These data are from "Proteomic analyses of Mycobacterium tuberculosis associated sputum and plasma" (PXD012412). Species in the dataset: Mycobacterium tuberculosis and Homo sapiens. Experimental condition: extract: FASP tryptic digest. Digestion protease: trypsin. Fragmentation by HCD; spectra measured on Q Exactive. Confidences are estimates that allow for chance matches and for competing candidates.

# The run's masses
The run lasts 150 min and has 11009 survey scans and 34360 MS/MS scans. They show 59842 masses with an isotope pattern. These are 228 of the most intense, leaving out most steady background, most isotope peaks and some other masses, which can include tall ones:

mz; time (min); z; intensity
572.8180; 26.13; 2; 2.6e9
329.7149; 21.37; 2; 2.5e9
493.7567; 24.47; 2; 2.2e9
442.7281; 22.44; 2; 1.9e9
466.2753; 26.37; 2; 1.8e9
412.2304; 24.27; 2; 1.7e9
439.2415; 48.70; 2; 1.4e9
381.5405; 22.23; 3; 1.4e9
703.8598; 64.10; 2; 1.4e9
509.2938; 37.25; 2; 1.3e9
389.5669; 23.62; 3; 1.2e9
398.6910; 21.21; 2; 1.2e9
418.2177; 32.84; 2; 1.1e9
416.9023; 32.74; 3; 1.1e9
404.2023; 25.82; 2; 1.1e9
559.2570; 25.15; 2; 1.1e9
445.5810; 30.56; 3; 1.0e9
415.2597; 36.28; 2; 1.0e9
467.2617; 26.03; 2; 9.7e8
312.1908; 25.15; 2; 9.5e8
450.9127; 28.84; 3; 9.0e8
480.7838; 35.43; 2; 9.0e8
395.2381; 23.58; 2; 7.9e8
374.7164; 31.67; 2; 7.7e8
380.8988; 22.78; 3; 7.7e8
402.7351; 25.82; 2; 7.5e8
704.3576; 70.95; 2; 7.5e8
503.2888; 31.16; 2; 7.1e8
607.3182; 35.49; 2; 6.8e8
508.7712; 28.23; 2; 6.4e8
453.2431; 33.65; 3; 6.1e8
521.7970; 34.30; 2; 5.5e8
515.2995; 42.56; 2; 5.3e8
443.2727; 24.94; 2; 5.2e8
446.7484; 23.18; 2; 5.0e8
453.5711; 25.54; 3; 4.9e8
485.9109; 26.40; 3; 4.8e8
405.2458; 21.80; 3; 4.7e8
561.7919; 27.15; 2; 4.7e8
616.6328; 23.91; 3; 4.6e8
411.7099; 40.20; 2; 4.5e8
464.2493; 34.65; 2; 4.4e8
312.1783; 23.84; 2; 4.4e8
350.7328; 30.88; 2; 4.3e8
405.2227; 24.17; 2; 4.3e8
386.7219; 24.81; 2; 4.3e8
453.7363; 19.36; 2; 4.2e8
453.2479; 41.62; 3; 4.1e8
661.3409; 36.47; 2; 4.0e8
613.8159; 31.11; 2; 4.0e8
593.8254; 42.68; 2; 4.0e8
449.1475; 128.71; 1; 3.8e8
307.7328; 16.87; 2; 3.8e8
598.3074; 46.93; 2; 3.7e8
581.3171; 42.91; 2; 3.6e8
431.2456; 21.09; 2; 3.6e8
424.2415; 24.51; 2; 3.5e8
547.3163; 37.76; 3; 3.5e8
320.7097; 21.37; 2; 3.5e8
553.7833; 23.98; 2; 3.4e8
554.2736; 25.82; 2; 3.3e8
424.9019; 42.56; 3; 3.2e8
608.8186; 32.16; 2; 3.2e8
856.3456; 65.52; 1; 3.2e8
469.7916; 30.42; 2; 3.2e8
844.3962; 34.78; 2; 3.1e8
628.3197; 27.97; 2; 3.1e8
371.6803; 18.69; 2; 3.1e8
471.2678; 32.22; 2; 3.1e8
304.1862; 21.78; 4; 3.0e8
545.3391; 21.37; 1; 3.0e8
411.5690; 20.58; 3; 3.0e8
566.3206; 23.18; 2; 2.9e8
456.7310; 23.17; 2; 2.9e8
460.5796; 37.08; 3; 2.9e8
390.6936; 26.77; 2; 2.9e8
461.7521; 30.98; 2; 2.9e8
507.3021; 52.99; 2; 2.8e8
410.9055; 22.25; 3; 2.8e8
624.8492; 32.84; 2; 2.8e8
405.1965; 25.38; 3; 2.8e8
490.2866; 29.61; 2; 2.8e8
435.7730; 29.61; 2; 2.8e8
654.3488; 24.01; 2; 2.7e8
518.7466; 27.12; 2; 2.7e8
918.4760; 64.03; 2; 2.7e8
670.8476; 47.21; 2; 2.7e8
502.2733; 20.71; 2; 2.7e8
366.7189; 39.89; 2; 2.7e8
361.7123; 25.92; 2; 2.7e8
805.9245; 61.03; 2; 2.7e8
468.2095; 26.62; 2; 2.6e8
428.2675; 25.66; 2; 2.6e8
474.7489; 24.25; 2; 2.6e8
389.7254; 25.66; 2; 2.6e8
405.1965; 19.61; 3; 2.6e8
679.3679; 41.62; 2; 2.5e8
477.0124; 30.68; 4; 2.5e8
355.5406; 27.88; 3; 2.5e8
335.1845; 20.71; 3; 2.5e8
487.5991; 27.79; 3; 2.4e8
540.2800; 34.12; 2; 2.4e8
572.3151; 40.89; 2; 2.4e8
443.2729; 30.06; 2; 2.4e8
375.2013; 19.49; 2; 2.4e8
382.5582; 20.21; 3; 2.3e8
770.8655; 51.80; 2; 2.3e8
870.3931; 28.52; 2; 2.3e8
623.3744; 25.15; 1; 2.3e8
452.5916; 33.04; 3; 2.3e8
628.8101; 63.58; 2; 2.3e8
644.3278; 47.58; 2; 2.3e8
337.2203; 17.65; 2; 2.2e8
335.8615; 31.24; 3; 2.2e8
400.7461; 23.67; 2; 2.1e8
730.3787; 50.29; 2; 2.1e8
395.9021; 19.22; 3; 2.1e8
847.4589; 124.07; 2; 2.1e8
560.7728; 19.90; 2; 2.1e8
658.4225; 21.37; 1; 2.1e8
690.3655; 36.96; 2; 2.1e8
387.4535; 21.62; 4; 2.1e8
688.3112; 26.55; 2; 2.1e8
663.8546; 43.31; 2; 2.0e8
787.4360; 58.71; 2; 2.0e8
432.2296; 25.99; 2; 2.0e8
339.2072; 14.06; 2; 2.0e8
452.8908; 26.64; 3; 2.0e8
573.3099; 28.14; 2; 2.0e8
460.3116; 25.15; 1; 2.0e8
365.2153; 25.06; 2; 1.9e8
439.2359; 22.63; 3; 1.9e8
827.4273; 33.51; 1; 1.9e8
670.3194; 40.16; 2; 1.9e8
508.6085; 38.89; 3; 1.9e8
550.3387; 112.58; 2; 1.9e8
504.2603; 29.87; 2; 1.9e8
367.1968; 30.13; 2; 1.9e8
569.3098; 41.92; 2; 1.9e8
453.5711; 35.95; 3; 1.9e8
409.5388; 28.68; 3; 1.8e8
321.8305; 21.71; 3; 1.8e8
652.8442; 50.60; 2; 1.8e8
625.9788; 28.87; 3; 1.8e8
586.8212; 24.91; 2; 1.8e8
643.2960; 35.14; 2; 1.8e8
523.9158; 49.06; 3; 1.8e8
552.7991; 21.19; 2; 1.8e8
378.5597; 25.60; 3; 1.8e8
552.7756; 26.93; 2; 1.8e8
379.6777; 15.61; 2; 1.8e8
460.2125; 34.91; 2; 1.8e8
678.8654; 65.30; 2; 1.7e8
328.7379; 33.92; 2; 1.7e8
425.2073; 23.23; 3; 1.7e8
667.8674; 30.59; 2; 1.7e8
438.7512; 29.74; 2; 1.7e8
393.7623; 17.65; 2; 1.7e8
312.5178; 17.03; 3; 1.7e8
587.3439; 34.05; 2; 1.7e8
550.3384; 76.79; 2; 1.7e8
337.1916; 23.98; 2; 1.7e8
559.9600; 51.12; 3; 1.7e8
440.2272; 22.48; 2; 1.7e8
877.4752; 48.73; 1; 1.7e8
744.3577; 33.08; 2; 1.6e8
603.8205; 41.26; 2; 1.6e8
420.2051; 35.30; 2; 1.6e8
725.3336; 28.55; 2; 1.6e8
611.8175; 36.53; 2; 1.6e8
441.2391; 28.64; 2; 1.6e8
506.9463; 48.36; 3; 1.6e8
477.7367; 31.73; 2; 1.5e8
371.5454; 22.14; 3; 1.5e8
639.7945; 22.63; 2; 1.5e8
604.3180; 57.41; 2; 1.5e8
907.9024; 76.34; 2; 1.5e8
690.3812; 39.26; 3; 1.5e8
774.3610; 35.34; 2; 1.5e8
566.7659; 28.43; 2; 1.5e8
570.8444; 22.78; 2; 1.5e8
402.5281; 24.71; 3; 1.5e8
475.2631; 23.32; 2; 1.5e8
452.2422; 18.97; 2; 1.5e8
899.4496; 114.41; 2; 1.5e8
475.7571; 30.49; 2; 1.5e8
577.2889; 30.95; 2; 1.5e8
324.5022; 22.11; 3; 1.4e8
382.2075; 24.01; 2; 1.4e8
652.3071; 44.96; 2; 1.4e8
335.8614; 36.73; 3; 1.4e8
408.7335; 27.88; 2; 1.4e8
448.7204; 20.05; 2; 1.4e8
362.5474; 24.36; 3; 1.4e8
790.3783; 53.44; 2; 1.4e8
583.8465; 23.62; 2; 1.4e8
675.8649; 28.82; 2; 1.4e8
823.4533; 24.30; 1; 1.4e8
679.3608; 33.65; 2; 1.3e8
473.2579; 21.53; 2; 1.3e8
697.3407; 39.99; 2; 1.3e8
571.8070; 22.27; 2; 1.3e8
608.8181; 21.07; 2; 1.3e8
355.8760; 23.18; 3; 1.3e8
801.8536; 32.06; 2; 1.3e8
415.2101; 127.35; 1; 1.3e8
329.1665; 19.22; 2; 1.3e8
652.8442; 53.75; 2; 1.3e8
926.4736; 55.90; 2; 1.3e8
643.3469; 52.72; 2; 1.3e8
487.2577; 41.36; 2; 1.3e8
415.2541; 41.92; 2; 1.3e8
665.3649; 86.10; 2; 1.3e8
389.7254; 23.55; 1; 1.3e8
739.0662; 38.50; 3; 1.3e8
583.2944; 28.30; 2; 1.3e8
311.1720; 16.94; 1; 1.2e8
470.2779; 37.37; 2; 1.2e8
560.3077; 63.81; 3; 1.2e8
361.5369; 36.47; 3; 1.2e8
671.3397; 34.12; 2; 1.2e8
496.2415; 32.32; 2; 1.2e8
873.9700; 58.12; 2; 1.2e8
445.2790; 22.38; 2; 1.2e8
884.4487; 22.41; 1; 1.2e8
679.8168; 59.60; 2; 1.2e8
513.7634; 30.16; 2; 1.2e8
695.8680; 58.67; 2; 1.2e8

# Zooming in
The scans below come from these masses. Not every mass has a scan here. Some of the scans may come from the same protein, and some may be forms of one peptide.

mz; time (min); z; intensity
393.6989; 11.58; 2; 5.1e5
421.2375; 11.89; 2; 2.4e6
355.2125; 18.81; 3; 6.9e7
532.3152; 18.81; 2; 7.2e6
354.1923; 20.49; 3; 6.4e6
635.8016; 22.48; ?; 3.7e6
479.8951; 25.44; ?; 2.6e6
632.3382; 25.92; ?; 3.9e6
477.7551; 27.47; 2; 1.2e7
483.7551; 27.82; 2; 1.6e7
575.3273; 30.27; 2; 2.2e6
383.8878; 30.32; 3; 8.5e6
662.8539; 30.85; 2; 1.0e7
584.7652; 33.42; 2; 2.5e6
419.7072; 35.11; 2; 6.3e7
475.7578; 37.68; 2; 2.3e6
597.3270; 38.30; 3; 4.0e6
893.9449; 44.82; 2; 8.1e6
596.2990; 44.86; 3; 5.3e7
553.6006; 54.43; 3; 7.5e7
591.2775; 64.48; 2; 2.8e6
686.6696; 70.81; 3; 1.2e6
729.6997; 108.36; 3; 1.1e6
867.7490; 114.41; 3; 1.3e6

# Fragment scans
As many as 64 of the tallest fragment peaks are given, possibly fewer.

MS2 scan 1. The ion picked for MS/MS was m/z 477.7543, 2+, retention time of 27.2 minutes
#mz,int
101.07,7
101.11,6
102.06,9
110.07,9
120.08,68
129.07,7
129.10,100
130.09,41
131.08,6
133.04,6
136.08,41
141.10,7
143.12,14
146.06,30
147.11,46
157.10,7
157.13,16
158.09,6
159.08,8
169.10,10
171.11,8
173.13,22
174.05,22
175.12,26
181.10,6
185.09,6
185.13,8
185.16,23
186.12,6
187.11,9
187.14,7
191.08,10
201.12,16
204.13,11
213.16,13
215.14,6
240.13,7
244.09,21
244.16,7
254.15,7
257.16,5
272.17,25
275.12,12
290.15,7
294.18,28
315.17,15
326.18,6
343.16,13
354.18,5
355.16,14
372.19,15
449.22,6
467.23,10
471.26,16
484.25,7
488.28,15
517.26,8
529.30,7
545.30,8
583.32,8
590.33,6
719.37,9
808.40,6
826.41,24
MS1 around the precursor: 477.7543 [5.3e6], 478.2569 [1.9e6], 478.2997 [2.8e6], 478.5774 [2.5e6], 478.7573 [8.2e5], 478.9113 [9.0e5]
Assignment: KGADVW[Trp->Kynurenin]FK
Chance of being right: 0.90
Other candidates: n/a
Protein: Protein S100-A8 (S100A8, P05109)
Assignments: 101.11 a(1), 120.08 Imm-F, 129.10 y(1)-H2O, 130.09 y(1)-NH3, 147.11 y(1), 169.10 b(2)-NH3, 186.12 b(2), 240.13 b(3)-NH3, 244.09 internal-GAD, 257.16 b(3), 294.18 y(2), 343.16 internal-GADV, 354.18 b(4)-H2O, 355.16 b(4)-NH3, 372.19 b(4), 467.23 y(3)-NH3, 471.26 b(5), 484.25 y(3), 583.32 y(4), 808.40 b(7), 826.41 y(7)

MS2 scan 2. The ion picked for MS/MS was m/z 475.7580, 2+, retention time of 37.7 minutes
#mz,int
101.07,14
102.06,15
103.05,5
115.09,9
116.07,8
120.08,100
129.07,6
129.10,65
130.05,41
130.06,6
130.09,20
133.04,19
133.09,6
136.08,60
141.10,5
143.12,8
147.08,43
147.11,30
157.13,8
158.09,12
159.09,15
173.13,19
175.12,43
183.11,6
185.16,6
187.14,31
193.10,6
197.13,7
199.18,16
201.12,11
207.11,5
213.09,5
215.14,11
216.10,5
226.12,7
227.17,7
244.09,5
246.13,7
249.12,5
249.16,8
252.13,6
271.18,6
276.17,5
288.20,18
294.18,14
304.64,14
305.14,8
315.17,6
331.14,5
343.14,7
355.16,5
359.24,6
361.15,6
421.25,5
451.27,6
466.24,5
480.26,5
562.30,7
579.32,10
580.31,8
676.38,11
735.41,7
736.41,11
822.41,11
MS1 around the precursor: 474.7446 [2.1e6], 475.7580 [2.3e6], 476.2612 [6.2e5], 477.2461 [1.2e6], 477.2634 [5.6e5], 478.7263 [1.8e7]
Against scan 1, this peptide measures about 3.99 Da lighter. Recurring here: that scan's y(1) and y(2). Shifted by that mass: that scan's y(3) to 480.26, y(4) to 579.32, y(7) to 822.41.
Assignment: KGADVWFK
Chance of being right: 0.99
Other candidates: n/a
Protein: Protein S100-A8 (S100A8, P05109)
Assignments: 120.08 Imm-F, 129.10 y(1)-H2O, 130.09 y(1)-NH3, 147.11 y(1), 159.09 Imm-W, 244.09 internal-GAD, 276.17 y(2)-H2O, 294.18 y(2), 355.16 b(4)-NH3, 480.26 y(3), 562.30 y(4)-NH3, 579.32 y(4), 822.41 y(7)

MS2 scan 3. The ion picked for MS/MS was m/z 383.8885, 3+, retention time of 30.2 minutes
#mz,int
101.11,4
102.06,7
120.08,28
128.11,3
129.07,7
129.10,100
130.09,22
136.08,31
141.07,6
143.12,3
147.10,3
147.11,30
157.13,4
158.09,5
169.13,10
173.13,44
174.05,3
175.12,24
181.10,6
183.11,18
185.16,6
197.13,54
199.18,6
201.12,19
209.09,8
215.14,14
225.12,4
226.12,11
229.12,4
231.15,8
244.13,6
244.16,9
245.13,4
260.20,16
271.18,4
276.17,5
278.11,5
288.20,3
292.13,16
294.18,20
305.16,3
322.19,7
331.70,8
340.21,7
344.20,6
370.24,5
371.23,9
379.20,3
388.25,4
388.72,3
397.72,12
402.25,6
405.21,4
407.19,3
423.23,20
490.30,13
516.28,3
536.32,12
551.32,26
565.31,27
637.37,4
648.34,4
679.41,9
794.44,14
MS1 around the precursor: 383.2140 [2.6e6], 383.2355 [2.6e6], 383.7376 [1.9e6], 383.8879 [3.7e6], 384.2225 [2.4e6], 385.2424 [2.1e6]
Assignment: ELIDKYQLK
Chance of being right: 0.99
Other candidates: n/a
Protein: Desmocollin-2 (DSC2, Q02487)
Assignments: 101.11 Imm-K, 102.06 a(1), 129.10 y(1)-H2O, 130.09 y(1)-NH3, 136.08 Imm-Y, 147.11 y(1), 215.14 a(2), 225.12 b(2)-H2O, 260.20 y(2), 331.70 y(5)-NH3²⁺, 340.21 y(5)²⁺, 370.24 y(3)-H2O, 371.23 y(3)-NH3, 388.25 y(3), 388.72 y(6)-H2O²⁺, 397.72 y(6)²⁺, 405.21 internal-YQL, 551.32 y(4), 679.41 y(5), 794.44 y(6)

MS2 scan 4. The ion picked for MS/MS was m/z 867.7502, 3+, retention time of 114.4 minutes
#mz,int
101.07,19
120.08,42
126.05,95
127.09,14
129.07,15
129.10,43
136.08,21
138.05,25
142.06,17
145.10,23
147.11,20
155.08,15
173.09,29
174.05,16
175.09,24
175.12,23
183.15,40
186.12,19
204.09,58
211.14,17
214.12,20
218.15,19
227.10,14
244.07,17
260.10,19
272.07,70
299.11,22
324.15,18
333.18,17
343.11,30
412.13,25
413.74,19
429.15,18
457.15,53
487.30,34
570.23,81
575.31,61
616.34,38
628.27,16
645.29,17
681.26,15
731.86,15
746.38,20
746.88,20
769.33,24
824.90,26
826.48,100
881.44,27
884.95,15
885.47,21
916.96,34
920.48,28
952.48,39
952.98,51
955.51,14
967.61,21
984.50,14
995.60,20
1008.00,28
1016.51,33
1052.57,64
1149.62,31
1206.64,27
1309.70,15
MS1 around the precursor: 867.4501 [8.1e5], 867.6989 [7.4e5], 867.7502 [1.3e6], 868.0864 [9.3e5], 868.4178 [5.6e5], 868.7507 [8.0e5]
Assignment: [Gln->pyro-Glu]-QC[Carbamidomethyl]ANLQAAIADAEQRGEM[Oxidation]ALKDAK
Chance of being right: 0.99
Other candidates: n/a
Protein: Keratin, type II cytoskeletal 6A (KRT6A, P02538) (or a close relative), a common contaminant
Assignments: 101.07 Imm-Q, 129.10 y(1)-H2O, 147.11 y(1), 218.15 y(2), 244.07 a(2), 272.07 b(2), 333.18 y(3), 343.11 b(3), 429.15 a(4), 457.15 b(4), 570.23 b(5), 681.26 b(6)-NH3, 769.33 b(7), 824.90 y(15)²⁺, 881.44 y(16)²⁺, 916.96 y(17)²⁺, 920.48 y(18)-CH4SO²⁺, 952.48 y(18)²⁺, 952.98 y(18)²⁺+i, 984.50 y(19)-CH4SO²⁺, 1008.00 y(19)-NH3²⁺, 1016.51 y(19)²⁺

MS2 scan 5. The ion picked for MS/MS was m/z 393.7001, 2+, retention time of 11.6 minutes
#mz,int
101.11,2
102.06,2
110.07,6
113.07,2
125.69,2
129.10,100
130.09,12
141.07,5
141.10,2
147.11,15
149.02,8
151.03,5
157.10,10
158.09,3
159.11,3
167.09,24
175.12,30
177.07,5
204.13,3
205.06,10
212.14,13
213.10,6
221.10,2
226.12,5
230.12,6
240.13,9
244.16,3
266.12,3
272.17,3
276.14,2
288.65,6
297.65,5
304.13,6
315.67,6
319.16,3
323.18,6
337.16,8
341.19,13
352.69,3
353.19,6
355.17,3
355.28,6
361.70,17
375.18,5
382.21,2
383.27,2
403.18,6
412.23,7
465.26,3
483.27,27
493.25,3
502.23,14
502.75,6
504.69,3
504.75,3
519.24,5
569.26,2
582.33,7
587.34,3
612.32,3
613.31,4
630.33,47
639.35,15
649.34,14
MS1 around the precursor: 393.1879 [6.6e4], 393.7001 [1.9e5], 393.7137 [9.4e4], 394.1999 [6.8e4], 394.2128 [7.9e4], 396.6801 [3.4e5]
Assignment: M[Oxidation]GVAAH[Carbamidomethyl]K
Chance of being right: 0.75
Other candidates: another sequence or form, 0.25
Protein: Protein S100-A8 (S100A8, P05109), if the peptide is right
Assignments: 101.11 Imm-K, 110.07 Imm-H, 129.10 y(1)-H2O, 130.09 y(1)-NH3, 141.07 b(2)-CH4SO, 147.11 y(1), 177.07 a(2), 205.06 b(2), 240.13 b(3)-CH4SO, 276.14 a(3), 304.13 b(3), 323.18 y(2)-H2O, 337.16 internal-AAH[Carbamidomethyl], 341.19 y(2), 361.70 p-CH4SO²⁺, 382.21 b(5)-CH4SO, 412.23 y(3), 465.26 y(4)-H2O, 483.27 y(4), 582.33 y(5), 639.35 y(6)

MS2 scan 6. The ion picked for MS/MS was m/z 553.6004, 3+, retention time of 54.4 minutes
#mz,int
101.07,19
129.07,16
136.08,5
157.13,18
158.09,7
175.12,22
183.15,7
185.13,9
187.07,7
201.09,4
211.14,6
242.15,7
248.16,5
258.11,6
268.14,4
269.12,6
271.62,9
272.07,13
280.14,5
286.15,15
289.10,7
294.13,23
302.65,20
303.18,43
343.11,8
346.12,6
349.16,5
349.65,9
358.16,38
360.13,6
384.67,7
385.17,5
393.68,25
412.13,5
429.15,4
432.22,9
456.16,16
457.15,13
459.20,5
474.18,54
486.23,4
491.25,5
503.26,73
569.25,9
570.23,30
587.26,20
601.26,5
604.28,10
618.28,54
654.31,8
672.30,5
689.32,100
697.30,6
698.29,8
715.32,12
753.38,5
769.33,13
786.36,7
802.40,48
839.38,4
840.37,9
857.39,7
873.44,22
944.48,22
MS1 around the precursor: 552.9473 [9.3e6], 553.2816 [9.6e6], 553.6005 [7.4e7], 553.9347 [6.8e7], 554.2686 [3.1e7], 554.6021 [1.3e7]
Assignment: QC[Carbamidomethyl]ANLQAAIADAEQR
Chance of being right: 0.99
Other candidates: n/a
Protein: Keratin, type II cytoskeletal 6A (KRT6A, P02538) (or a close relative), a common contaminant
Assignments: 101.07 a(1), 157.13 internal-AI-CO, 158.09 y(1)-NH3, 175.12 y(1), 185.13 internal-AI, 187.07 internal-AD, 201.09 internal-AE, 242.15 internal-LQ, 258.11 internal-EQ, 272.07 b(2)-NH3, 286.15 y(2)-NH3, 289.10 b(2), 303.18 y(2), 343.11 b(3)-NH3, 346.12 internal-C[Carbamidomethyl]AN, 360.13 b(3), 432.22 y(3), 456.16 b(4)-H2O, 457.15 b(4)-NH3, 459.20 internal-C[Carbamidomethyl]ANL, 474.18 b(4), 486.23 y(4)-NH3, 503.26 y(4), 569.25 b(5)-H2O, 570.23 b(5)-NH3, 587.26 b(5), 601.26 y(5)-NH3, 618.28 y(5), 672.30 y(6)-NH3, 689.32 y(6), 697.30 b(6)-H2O, 698.29 b(6)-NH3, 715.32 b(6), 769.33 b(7)-NH3, 786.36 b(7), 802.40 y(7), 839.38 b(8)-H2O, 840.37 b(8)-NH3, 857.39 b(8), 873.44 y(8), 944.48 y(9)

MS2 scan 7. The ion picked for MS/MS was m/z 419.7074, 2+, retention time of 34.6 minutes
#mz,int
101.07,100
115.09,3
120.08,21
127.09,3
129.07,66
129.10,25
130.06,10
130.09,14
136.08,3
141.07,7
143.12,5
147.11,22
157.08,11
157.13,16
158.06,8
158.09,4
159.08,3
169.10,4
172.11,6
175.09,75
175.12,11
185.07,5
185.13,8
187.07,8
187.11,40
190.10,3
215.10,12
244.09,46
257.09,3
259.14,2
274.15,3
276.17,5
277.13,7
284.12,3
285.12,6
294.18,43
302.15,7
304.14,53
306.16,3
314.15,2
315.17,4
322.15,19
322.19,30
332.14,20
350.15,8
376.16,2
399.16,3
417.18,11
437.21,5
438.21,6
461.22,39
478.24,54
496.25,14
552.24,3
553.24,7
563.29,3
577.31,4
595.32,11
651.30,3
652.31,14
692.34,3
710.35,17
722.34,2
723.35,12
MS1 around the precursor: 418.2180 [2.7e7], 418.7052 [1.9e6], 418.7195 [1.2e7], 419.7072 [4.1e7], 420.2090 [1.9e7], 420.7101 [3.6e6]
Assignment: GADVW[Oxidation]FK
Chance of being right: 0.90
Other candidates: n/a
Protein: Protein S100-A8 (S100A8, P05109)
Assignments: 101.07 a(2), 120.08 Imm-F, 129.07 b(2), 129.10 y(1)-H2O, 130.09 y(1)-NH3, 147.11 y(1), 244.09 b(3), 276.17 y(2)-H2O, 294.18 y(2), 417.18 internal-DVW[Oxidation], 478.24 y(3)-H2O, 496.25 y(3), 577.31 y(4)-H2O, 595.32 y(4), 692.34 y(5)-H2O, 710.35 y(5)

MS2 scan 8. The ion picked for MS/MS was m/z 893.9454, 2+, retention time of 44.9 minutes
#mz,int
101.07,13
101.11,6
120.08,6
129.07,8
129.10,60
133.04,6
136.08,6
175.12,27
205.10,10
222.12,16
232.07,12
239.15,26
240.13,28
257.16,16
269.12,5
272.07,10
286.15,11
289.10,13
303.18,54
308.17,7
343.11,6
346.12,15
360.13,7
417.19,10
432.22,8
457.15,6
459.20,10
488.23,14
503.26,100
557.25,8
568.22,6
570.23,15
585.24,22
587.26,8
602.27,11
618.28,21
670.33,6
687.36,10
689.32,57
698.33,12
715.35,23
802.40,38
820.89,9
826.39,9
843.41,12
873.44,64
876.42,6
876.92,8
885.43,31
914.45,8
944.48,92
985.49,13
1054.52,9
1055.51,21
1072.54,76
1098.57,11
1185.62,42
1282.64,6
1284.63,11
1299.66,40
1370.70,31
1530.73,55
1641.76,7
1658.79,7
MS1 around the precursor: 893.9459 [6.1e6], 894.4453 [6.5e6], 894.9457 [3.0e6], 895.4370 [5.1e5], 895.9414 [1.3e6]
Compared with scan 6, the neutral mass is about 128.10 Da heavier. Shared peaks include that scan's y(2), y(3), y(4), y(5), y(6), y(7), y(8) and y(9). Shifted by that mass: that scan's b(2) to 417.19 (b(3) here), b(3) to 488.23 (b(4) here), b(4) to 602.27 (b(5) here), b(5) to 715.35 (b(6) here), b(6) to 843.41 (b(7) here).
Assignment: KQC[Carbamidomethyl]ANLQAAIADAEQR
Chance of being right: 0.99
Other candidates: n/a
Protein: Keratin, type II cytoskeletal 6A (KRT6A, P02538) (or a close relative), a common contaminant
Assignments: 101.07 Imm-Q, 101.11 a(1), 133.04 Imm-C(cam), 175.12 y(1), 232.07 internal-C[Carbamidomethyl]A, 239.15 b(2)-H2O, 240.13 b(2)-NH3, 257.16 b(2), 286.15 y(2)-NH3, 289.10 internal-QC[Carbamidomethyl], 303.18 y(2), 346.12 internal-C[Carbamidomethyl]AN, 360.13 internal-QC[Carbamidomethyl]A, 417.19 b(3), 432.22 y(3), 459.20 internal-C[Carbamidomethyl]ANL, 488.23 b(4), 503.26 y(4), 585.24 b(5)-NH3, 602.27 b(5), 618.28 y(5), 687.36 a(6), 689.32 y(6), 698.33 b(6)-NH3, 715.35 b(6), 802.40 y(7), 820.89 y(15)-H2O²⁺, 826.39 b(7)-NH3, 843.41 b(7), 873.44 y(8), 885.43 p-NH3²⁺, 914.45 b(8), 944.48 y(9), 985.49 b(9), 1054.52 y(10)-H2O, 1055.51 y(10)-NH3, 1072.54 y(10), 1098.57 b(10), 1185.62 y(11), 1282.64 y(12)-NH3, 1284.63 b(12), 1299.66 y(12), 1370.70 y(13), 1530.73 y(14), 1641.76 y(15)-NH3, 1658.79 y(15)

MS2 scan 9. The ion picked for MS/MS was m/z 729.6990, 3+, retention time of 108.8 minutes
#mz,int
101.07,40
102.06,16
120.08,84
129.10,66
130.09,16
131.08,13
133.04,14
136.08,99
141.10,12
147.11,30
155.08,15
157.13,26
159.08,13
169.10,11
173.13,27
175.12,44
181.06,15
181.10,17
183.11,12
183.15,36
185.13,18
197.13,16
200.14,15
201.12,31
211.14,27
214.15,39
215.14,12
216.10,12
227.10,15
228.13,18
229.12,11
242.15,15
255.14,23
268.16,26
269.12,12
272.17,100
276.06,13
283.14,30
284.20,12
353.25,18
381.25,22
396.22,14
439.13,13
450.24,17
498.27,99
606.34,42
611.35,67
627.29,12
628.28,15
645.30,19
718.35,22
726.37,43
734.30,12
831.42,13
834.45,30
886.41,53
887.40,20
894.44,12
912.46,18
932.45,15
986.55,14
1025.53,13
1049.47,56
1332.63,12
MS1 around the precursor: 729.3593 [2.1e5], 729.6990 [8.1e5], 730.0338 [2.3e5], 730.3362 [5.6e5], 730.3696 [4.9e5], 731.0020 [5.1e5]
Assignment: SAGW[Oxidation]NIPIGLLYC[Carbamidomethyl]DLPEPR
Chance of being right: 0.70
Other candidates: another sequence or form, 0.30
Protein: Serotransferrin (TF, P02787), if the peptide is right
Assignments: 102.06 Imm-E, 131.08 a(2), 133.04 Imm-C(cam), 136.08 Imm-Y, 159.08 b(2), 175.12 y(1), 183.15 internal-IP-CO, 200.14 internal-NI-CO, 201.12 internal-DL-CO, 211.14 internal-IP, 216.10 b(3), 227.10 internal-PE, 228.13 internal-NI, 229.12 internal-DL, 255.14 y(2)-NH3, 268.16 internal-PIG, 272.17 y(2), 276.06 internal-C[Carbamidomethyl]D, 284.20 internal-IGL, 381.25 internal-IPIG, 439.13 internal-YC[Carbamidomethyl]D, 498.27 y(4), 611.35 y(5), 627.29 b(6)-H2O, 628.28 b(6)-NH3, 645.30 b(6), 726.37 y(6), 886.41 y(7), 894.44 b(9)-H2O, 912.46 b(9), 1049.47 y(8)

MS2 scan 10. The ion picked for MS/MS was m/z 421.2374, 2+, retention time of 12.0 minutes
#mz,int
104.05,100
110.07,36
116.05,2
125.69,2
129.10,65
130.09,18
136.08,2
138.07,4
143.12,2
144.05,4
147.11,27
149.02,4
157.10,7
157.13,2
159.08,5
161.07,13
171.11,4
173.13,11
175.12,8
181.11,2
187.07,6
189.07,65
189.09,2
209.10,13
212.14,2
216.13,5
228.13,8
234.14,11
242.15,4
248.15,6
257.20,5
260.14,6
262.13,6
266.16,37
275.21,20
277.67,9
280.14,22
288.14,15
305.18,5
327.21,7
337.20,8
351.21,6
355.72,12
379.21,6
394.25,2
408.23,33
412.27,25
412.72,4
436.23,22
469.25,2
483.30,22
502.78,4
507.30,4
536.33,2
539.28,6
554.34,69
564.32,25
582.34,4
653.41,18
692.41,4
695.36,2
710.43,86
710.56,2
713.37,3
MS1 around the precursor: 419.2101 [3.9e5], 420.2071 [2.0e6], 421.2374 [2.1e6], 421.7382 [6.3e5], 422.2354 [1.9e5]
Assignment: MGVAAHKK
Chance of being right: 0.99
Other candidates: n/a
Protein: Protein S100-A8 (S100A8, P05109)
Assignments: 104.05 Imm-M, 110.07 Imm-H, 129.10 y(1)-H2O, 130.09 y(1)-NH3, 143.12 internal-VA-CO, 147.11 y(1), 157.10 internal-GV, 161.07 a(2), 171.11 internal-VA, 181.11 internal-AH-CO, 189.07 b(2), 209.10 internal-AH, 228.13 internal-GVA, 242.15 internal-VAA, 257.20 y(2)-H2O, 260.14 a(3), 266.16 internal-HK, 275.21 y(2), 277.67 y(5)²⁺, 280.14 internal-AAH, 288.14 b(3), 327.21 y(6)²⁺, 337.20 internal-AHK, 355.72 y(7)²⁺, 379.21 internal-VAAH, 394.25 y(3)-H2O, 408.23 internal-AAHK, 412.27 y(3), 412.72 p-NH3²⁺, 483.30 y(4), 554.34 y(5), 653.41 y(6), 695.36 b(7), 710.43 y(7)

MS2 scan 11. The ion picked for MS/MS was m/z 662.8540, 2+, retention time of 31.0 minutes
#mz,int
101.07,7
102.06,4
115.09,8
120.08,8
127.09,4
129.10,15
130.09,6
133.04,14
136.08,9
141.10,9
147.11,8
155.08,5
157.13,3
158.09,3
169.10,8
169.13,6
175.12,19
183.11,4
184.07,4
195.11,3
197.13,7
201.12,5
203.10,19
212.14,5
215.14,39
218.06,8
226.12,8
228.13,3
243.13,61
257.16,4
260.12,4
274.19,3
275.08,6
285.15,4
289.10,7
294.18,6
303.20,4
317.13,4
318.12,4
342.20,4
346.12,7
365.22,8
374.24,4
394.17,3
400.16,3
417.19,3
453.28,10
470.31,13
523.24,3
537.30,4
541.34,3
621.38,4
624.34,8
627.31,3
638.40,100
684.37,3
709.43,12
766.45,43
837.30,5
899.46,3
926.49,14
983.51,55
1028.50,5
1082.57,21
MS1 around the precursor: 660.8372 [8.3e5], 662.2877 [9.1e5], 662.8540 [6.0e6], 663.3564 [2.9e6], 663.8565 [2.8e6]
Assignment: LEVGC[Carbamidomethyl]GAPAPVVR
Chance of being right: 0.99
Other candidates: n/a
Protein: Lactoperoxidase (LPO, P22079)
Assignments: 102.06 Imm-E, 133.04 Imm-C(cam), 141.10 internal-AP-CO, 158.09 y(1)-NH3, 169.10 internal-AP, 169.13 internal-PV-CO, 175.12 y(1), 197.13 internal-PV, 215.14 a(2), 218.06 internal-GC[Carbamidomethyl], 226.12 internal-GAP, 243.13 b(2), 257.16 y(2)-NH3, 274.19 y(2), 275.08 internal-GC[Carbamidomethyl]G, 289.10 internal-C[Carbamidomethyl]GA, 317.13 internal-VGC[Carbamidomethyl], 342.20 b(3), 346.12 internal-GC[Carbamidomethyl]GA, 365.22 internal-PAPV, 453.28 y(4)-NH3, 470.31 y(4), 541.34 y(5), 621.38 y(6)-NH3, 638.40 y(6), 709.43 y(7), 766.45 y(8), 926.49 y(9), 983.51 y(10), 1082.57 y(11)

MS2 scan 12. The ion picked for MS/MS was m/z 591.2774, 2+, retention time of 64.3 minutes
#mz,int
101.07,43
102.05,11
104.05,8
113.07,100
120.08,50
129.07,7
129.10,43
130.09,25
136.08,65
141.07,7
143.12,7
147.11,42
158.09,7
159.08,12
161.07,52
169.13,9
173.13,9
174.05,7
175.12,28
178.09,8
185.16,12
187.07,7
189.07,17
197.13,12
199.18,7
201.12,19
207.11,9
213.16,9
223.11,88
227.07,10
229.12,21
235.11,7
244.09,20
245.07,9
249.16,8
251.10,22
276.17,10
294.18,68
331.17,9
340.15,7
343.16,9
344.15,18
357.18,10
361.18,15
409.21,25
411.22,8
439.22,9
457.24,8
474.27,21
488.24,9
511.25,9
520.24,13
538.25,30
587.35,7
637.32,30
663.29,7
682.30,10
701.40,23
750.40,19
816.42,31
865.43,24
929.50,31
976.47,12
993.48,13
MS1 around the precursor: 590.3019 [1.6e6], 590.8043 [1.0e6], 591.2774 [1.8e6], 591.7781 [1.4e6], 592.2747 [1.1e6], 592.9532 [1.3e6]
Assignment: GMQDLVEDFK
Chance of being right: 0.99
Other candidates: n/a
Protein: Keratin, type II cytoskeletal 6A (KRT6A, P02538) (or a close relative), a common contaminant
Assignments: 101.07 Imm-Q, 102.05 Imm-E, 104.05 Imm-M, 120.08 Imm-F, 129.10 y(1)-H2O, 130.09 y(1)-NH3, 147.11 y(1), 161.07 a(2), 189.07 b(2), 276.17 y(2)-H2O, 294.18 y(2), 344.15 internal-VED, 357.18 internal-QDL, 409.21 y(3), 488.24 y(8)-H2O²⁺, 520.24 y(4)-H2O, 538.25 y(4), 637.32 y(5), 750.40 y(6), 865.43 y(7), 976.47 y(8)-NH3, 993.48 y(8)
Probably co-isolated: SYLDNILGER [z=2] - 175.12 y(1), 251.10 b(2), 361.18 y(3), 474.27 y(4), 587.35 y(5), 816.42 y(7), 929.50 y(8)

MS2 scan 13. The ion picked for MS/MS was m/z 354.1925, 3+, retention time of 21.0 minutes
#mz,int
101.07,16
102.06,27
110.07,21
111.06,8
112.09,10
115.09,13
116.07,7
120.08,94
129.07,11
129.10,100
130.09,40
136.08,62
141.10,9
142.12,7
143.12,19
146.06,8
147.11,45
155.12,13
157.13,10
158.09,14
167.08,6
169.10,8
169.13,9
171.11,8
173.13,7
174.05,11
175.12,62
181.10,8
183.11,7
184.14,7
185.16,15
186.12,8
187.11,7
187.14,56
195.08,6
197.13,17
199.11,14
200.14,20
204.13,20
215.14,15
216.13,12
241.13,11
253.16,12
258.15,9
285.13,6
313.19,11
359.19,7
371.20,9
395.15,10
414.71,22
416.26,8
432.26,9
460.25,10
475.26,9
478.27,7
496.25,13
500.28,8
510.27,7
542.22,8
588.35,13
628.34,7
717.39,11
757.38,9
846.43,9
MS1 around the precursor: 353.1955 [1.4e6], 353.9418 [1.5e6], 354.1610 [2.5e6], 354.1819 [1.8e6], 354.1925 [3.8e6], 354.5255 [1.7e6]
Assignment: ITEEIRDGK
Chance of being right: 0.99
Other candidates: n/a
Protein: Keratin, type I cuticular Ha6 (KRT36, O76013) (or a close relative), a common contaminant
Assignments: 102.06 Imm-E, 112.09 Imm-R-NH3, 129.10 y(1)-H2O, 130.09 y(1)-NH3, 147.11 y(1), 186.12 y(2)-H2O, 187.11 y(2)-NH3, 187.14 a(2), 197.13 b(2)-H2O, 204.13 y(2), 215.14 b(2), 359.19 y(6)²⁺, 414.71 y(7)-H2O²⁺, 475.26 y(4), 588.35 y(5), 717.39 y(6), 846.43 y(7)

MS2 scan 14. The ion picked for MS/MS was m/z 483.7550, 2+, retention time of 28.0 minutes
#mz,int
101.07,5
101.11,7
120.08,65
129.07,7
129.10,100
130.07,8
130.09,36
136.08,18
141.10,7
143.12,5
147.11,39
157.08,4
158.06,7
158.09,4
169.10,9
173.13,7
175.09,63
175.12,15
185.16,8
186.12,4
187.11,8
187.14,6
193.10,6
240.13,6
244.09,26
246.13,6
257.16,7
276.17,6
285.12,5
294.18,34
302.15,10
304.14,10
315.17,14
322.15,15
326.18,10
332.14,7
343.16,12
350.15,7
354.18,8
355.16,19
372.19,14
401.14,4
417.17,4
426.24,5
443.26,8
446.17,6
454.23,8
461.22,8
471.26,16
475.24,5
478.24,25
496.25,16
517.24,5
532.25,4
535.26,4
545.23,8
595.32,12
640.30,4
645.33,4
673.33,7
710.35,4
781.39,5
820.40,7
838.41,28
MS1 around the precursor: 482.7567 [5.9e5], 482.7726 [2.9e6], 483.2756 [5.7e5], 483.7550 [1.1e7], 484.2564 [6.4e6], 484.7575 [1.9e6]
Compared with scan 2, the neutral mass is about 15.99 Da heavier. Shared peaks include that scan's y(1) and y(2). Moved by the same mass: scan 2's y(3) to 496.25, y(4) to 595.32, y(7) to 838.41.
Assignment: KGADVW[Oxidation]FK
Chance of being right: 0.90
Other candidates: n/a
Protein: Protein S100-A8 (S100A8, P05109)
Assignments: 101.07 internal-GA-CO, 101.11 a(1), 120.08 Imm-F, 129.07 internal-GA, 129.10 y(1)-H2O, 130.09 y(1)-NH3, 147.11 y(1), 169.10 b(2)-NH3, 186.12 b(2), 240.13 b(3)-NH3, 244.09 internal-GAD, 257.16 b(3), 276.17 y(2)-H2O, 294.18 y(2), 302.15 internal-VW[Oxidation], 322.15 internal-W[Oxidation]F-CO, 343.16 internal-GADV, 350.15 internal-W[Oxidation]F, 354.18 b(4)-H2O, 355.16 b(4)-NH3, 372.19 b(4), 443.26 a(5), 454.23 b(5)-NH3, 471.26 b(5), 475.24 p-NH3²⁺, 478.24 y(3)-H2O, 496.25 y(3), 595.32 y(4), 645.33 a(6), 673.33 b(6), 710.35 y(5), 781.39 y(6), 820.40 b(7), 838.41 y(7)

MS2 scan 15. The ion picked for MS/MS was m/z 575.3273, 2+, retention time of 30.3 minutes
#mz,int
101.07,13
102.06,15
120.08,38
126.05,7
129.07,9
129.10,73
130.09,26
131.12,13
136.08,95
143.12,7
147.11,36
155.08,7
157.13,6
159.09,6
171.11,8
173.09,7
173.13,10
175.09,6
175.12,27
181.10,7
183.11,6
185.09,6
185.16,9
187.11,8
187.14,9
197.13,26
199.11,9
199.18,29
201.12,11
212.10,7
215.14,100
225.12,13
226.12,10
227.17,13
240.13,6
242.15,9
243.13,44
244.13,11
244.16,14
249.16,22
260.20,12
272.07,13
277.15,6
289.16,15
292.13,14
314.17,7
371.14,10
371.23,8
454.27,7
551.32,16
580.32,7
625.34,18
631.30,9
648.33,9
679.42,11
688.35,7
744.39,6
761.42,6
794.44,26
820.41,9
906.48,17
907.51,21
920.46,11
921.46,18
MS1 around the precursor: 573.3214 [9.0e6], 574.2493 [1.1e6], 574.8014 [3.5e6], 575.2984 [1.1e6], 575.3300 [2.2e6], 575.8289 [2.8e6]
The same neutral mass as scan 3, in a different charge state and at about the same time. Recurring here: that scan's y(1), y(2), y(4), y(5) and y(6).
Assignment: ELIDKYQLK
Chance of being right: 0.99
Other candidates: n/a
Protein: Desmocollin-2 (DSC2, Q02487)
Assignments: 101.07 Imm-Q, 102.06 a(1), 129.10 y(1)-H2O, 130.09 y(1)-NH3, 136.08 Imm-Y, 147.11 y(1), 199.18 internal-LI-CO, 215.14 a(2), 225.12 b(2)-H2O, 227.17 internal-LI, 242.15 internal-QL, 243.13 b(2), 244.13 internal-DK, 260.20 y(2), 292.13 internal-YQ, 371.23 y(3)-NH3, 454.27 y(7)²⁺, 551.32 y(4), 679.42 y(5), 744.39 b(6)-H2O, 794.44 y(6), 907.51 y(7)

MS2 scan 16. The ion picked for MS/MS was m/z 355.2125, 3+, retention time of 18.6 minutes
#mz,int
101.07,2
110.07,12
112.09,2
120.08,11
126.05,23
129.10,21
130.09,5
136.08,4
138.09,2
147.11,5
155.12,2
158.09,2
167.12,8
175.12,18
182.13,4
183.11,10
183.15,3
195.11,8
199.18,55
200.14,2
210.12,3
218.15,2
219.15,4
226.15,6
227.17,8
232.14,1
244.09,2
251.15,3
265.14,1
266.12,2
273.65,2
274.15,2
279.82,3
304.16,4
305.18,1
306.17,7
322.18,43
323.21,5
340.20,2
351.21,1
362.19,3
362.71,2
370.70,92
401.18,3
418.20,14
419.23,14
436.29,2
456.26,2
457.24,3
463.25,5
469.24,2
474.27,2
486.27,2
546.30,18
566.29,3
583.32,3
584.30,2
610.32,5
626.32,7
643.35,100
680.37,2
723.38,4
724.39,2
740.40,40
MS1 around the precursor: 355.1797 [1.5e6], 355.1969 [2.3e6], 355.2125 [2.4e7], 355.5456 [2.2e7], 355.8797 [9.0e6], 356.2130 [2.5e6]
Assignment: LLPPPKNER
Chance of being right: 0.99
Other candidates: n/a
Protein: Protein LEG1 homolog (LEG1, Q6P5S2)
Assignments: 112.09 Imm-R-NH3, 158.09 y(1)-NH3, 167.12 internal-PP-CO, 175.12 y(1), 195.11 internal-PP, 199.18 a(2), 226.15 internal-PK, 227.17 b(2), 244.09 internal-NE, 265.14 y(4)-NH3²⁺, 273.65 y(4)²⁺, 279.82 y(7)³⁺, 304.16 y(2), 322.18 y(5)²⁺, 323.21 internal-PPK, 340.20 internal-PKN, 362.19 y(6)-NH3²⁺, 370.70 y(6)²⁺, 401.18 y(3)-NH3, 418.20 y(3), 419.23 y(7)²⁺, 469.24 internal-PKNE, 546.30 y(4), 566.29 internal-PPKNE, 626.32 y(5)-NH3, 643.35 y(5), 723.38 y(6)-NH3, 740.40 y(6)

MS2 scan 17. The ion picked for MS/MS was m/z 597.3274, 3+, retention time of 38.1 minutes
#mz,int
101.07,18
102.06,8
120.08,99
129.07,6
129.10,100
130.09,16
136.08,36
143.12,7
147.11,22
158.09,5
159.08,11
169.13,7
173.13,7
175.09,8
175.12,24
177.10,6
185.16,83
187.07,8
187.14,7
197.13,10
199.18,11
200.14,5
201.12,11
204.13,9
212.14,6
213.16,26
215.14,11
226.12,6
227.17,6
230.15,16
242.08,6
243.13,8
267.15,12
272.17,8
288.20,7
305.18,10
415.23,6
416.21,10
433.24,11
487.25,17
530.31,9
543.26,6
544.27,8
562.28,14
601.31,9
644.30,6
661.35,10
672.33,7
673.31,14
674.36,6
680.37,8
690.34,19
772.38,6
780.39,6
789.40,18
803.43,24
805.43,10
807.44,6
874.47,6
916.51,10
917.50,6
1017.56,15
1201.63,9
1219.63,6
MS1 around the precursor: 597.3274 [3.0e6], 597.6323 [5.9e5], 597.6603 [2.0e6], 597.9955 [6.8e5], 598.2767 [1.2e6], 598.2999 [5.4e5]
Assignment: VLETKW[Oxidation]TLLQEQGTK
Chance of being right: 0.90
Other candidates: n/a
Protein: Keratin, type II cytoskeletal 6A (KRT6A, P02538) (or a close relative), a common contaminant
Assignments: 101.07 Imm-Q, 102.06 Imm-E, 129.10 y(1)-H2O, 130.09 y(1)-NH3, 147.11 y(1), 185.16 a(2), 213.16 b(2), 230.15 y(2)-H2O, 305.18 y(3), 415.23 y(4)-H2O, 416.21 y(4)-NH3, 433.24 y(4), 544.27 y(5)-H2O, 562.28 y(5), 601.31 y(10)-H2O²⁺, 672.33 y(6)-H2O, 673.31 y(6)-NH3, 674.36 y(11)²⁺, 690.34 y(6), 789.40 y(13)²⁺, 803.43 y(7), 874.47 b(7), 916.51 y(8), 1017.56 y(9), 1201.63 y(10)-H2O, 1219.63 y(10)

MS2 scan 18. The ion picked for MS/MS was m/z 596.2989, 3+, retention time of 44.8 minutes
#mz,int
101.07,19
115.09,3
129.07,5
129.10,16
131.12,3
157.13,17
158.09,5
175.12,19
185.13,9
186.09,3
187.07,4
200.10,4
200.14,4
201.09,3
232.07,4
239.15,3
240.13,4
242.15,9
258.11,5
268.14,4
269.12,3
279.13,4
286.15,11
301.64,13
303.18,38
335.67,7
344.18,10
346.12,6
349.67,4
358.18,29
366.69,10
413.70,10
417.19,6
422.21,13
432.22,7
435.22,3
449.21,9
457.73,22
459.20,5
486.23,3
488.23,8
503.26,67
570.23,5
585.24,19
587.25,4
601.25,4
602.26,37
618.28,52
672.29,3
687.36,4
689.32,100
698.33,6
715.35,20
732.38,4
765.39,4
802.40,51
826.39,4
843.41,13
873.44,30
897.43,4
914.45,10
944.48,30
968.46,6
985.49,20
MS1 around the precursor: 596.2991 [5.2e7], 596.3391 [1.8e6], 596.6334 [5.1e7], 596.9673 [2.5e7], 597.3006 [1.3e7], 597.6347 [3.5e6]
Same neutral mass as scan 8, in a different charge state and at about the same time. Recurring here: scan 8's y(2), y(3), y(4), y(5), y(6), y(7), y(8) and y(9).
Assignment: KQC[Carbamidomethyl]ANLQAAIADAEQR
Chance of being right: 0.99
Other candidates: n/a
Protein: Keratin, type II cytoskeletal 6A (KRT6A, P02538) (or a close relative), a common contaminant
Assignments: 101.07 Imm-Q, 157.13 internal-AI-CO, 158.09 y(1)-NH3, 175.12 y(1), 185.13 internal-AI, 186.09 internal-AN, 187.07 internal-AD, 200.10 internal-QA, 201.09 internal-AE, 232.07 internal-C[Carbamidomethyl]A, 239.15 b(2)-H2O, 240.13 b(2)-NH3, 242.15 internal-LQ, 258.11 internal-EQ, 286.15 y(2)-NH3, 301.64 b(5)²⁺, 303.18 y(2), 346.12 internal-C[Carbamidomethyl]AN, 349.67 b(6)-NH3²⁺, 358.18 b(6)²⁺, 413.70 b(7)-NH3²⁺, 417.19 b(3), 422.21 b(7)²⁺, 432.22 y(3), 449.21 b(8)-NH3²⁺, 457.73 b(8)²⁺, 459.20 internal-C[Carbamidomethyl]ANL, 486.23 y(4)-NH3, 488.23 b(4), 503.26 y(4), 585.24 b(5)-NH3, 601.25 y(5)-NH3, 602.26 b(5), 618.28 y(5), 672.29 y(6)-NH3, 687.36 a(6), 689.32 y(6), 698.33 b(6)-NH3, 715.35 b(6), 802.40 y(7), 826.39 b(7)-NH3, 843.41 b(7), 873.44 y(8), 897.43 b(8)-NH3, 914.45 b(8), 944.48 y(9), 968.46 b(9)-NH3, 985.49 b(9)

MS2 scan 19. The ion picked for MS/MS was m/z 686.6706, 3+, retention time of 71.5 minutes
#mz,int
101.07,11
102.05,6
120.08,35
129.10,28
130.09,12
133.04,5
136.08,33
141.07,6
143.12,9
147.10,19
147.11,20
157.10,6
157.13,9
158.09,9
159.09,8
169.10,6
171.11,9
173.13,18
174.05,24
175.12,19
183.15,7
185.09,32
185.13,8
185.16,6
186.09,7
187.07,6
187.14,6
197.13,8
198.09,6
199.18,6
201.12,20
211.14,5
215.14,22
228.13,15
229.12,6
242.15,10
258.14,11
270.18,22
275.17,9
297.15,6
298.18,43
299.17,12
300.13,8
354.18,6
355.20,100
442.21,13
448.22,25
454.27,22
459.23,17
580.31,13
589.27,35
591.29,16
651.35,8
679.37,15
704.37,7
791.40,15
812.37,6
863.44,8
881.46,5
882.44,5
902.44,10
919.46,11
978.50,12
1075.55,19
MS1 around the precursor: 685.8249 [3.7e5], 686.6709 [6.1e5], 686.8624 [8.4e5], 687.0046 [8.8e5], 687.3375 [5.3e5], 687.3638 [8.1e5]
Assignment: VENSM[Oxidation]YIINPW[Oxidation]VYLER
Chance of being right: 0.40
Other candidates: another sequence or form, 0.60
Protein: Protein LEG1 homolog (LEG1, Q6P5S2), if the peptide is right
Assignments: 102.05 Imm-E, 136.08 Imm-Y, 158.09 y(1)-NH3, 159.09 Imm-W, 175.12 y(1), 201.12 a(2), 229.12 b(2), 580.31 y(4), 651.35 y(10)-NH3²⁺, 679.37 y(5), 863.44 y(6)-H2O, 881.46 y(6), 978.50 y(7)

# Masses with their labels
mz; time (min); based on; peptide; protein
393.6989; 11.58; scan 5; M[Oxidation]GVAAH[Carbamidomethyl]K (uncertain); S100A8, if the peptide is right
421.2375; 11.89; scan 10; MGVAAHKK; S100A8
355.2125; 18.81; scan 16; LLPPPKNER; LEG1
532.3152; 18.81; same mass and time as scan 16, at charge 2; LLPPPKNER; LEG1
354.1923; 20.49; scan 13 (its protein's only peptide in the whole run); ITEEIRDGK; KRT36 (or a close relative), a contaminant (rests on one peptide)
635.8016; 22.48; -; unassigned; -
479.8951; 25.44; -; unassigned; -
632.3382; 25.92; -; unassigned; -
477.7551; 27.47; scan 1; KGADVW[Trp->Kynurenin]FK; S100A8
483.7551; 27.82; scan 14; KGADVW[Oxidation]FK; S100A8
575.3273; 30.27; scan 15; ELIDKYQLK; DSC2
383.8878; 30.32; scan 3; ELIDKYQLK; DSC2
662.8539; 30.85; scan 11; LEVGC[Carbamidomethyl]GAPAPVVR; LPO
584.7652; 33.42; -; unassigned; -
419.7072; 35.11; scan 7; GADVW[Oxidation]FK; S100A8
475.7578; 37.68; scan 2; KGADVWFK; S100A8
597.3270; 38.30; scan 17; VLETKW[Oxidation]TLLQEQGTK; KRT6A (or a close relative), a contaminant
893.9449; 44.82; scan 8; KQC[Carbamidomethyl]ANLQAAIADAEQR; KRT6A (or a close relative), a contaminant
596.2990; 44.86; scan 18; KQC[Carbamidomethyl]ANLQAAIADAEQR; KRT6A (or a close relative), a contaminant
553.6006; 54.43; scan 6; QC[Carbamidomethyl]ANLQAAIADAEQR; KRT6A (or a close relative), a contaminant
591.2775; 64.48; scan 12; GMQDLVEDFK; KRT6A (or a close relative), a contaminant
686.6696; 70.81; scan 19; VENSM[Oxidation]YIINPW[Oxidation]VYLER (only a guess); LEG1, if the peptide is right
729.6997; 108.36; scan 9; SAGW[Oxidation]NIPIGLLYC[Carbamidomethyl]DLPEPR (uncertain); TF, if the peptide is right
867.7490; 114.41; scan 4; [Gln->pyro-Glu]-QC[Carbamidomethyl]ANLQAAIADAEQRGEM[Oxidation]ALKDAK; KRT6A (or a close relative), a contaminant

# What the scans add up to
- Scans 1, 2, 7, 10 and 14: 3 peptides of Protein S100-A8 (S100A8, P05109). These scans cover residues 49-56 and 78-85 of its 93 residues. Scan 5 may belong here too.
- Scans 4, 6, 8, 12, 17 and 18: 5 peptides of Keratin, type II cytoskeletal 6A (KRT6A, P02538), a common contaminant. These scans cover residues 190-204, 241-250 and 400-424 of its 564 residues. 3 of the peptides could also come from a close relative.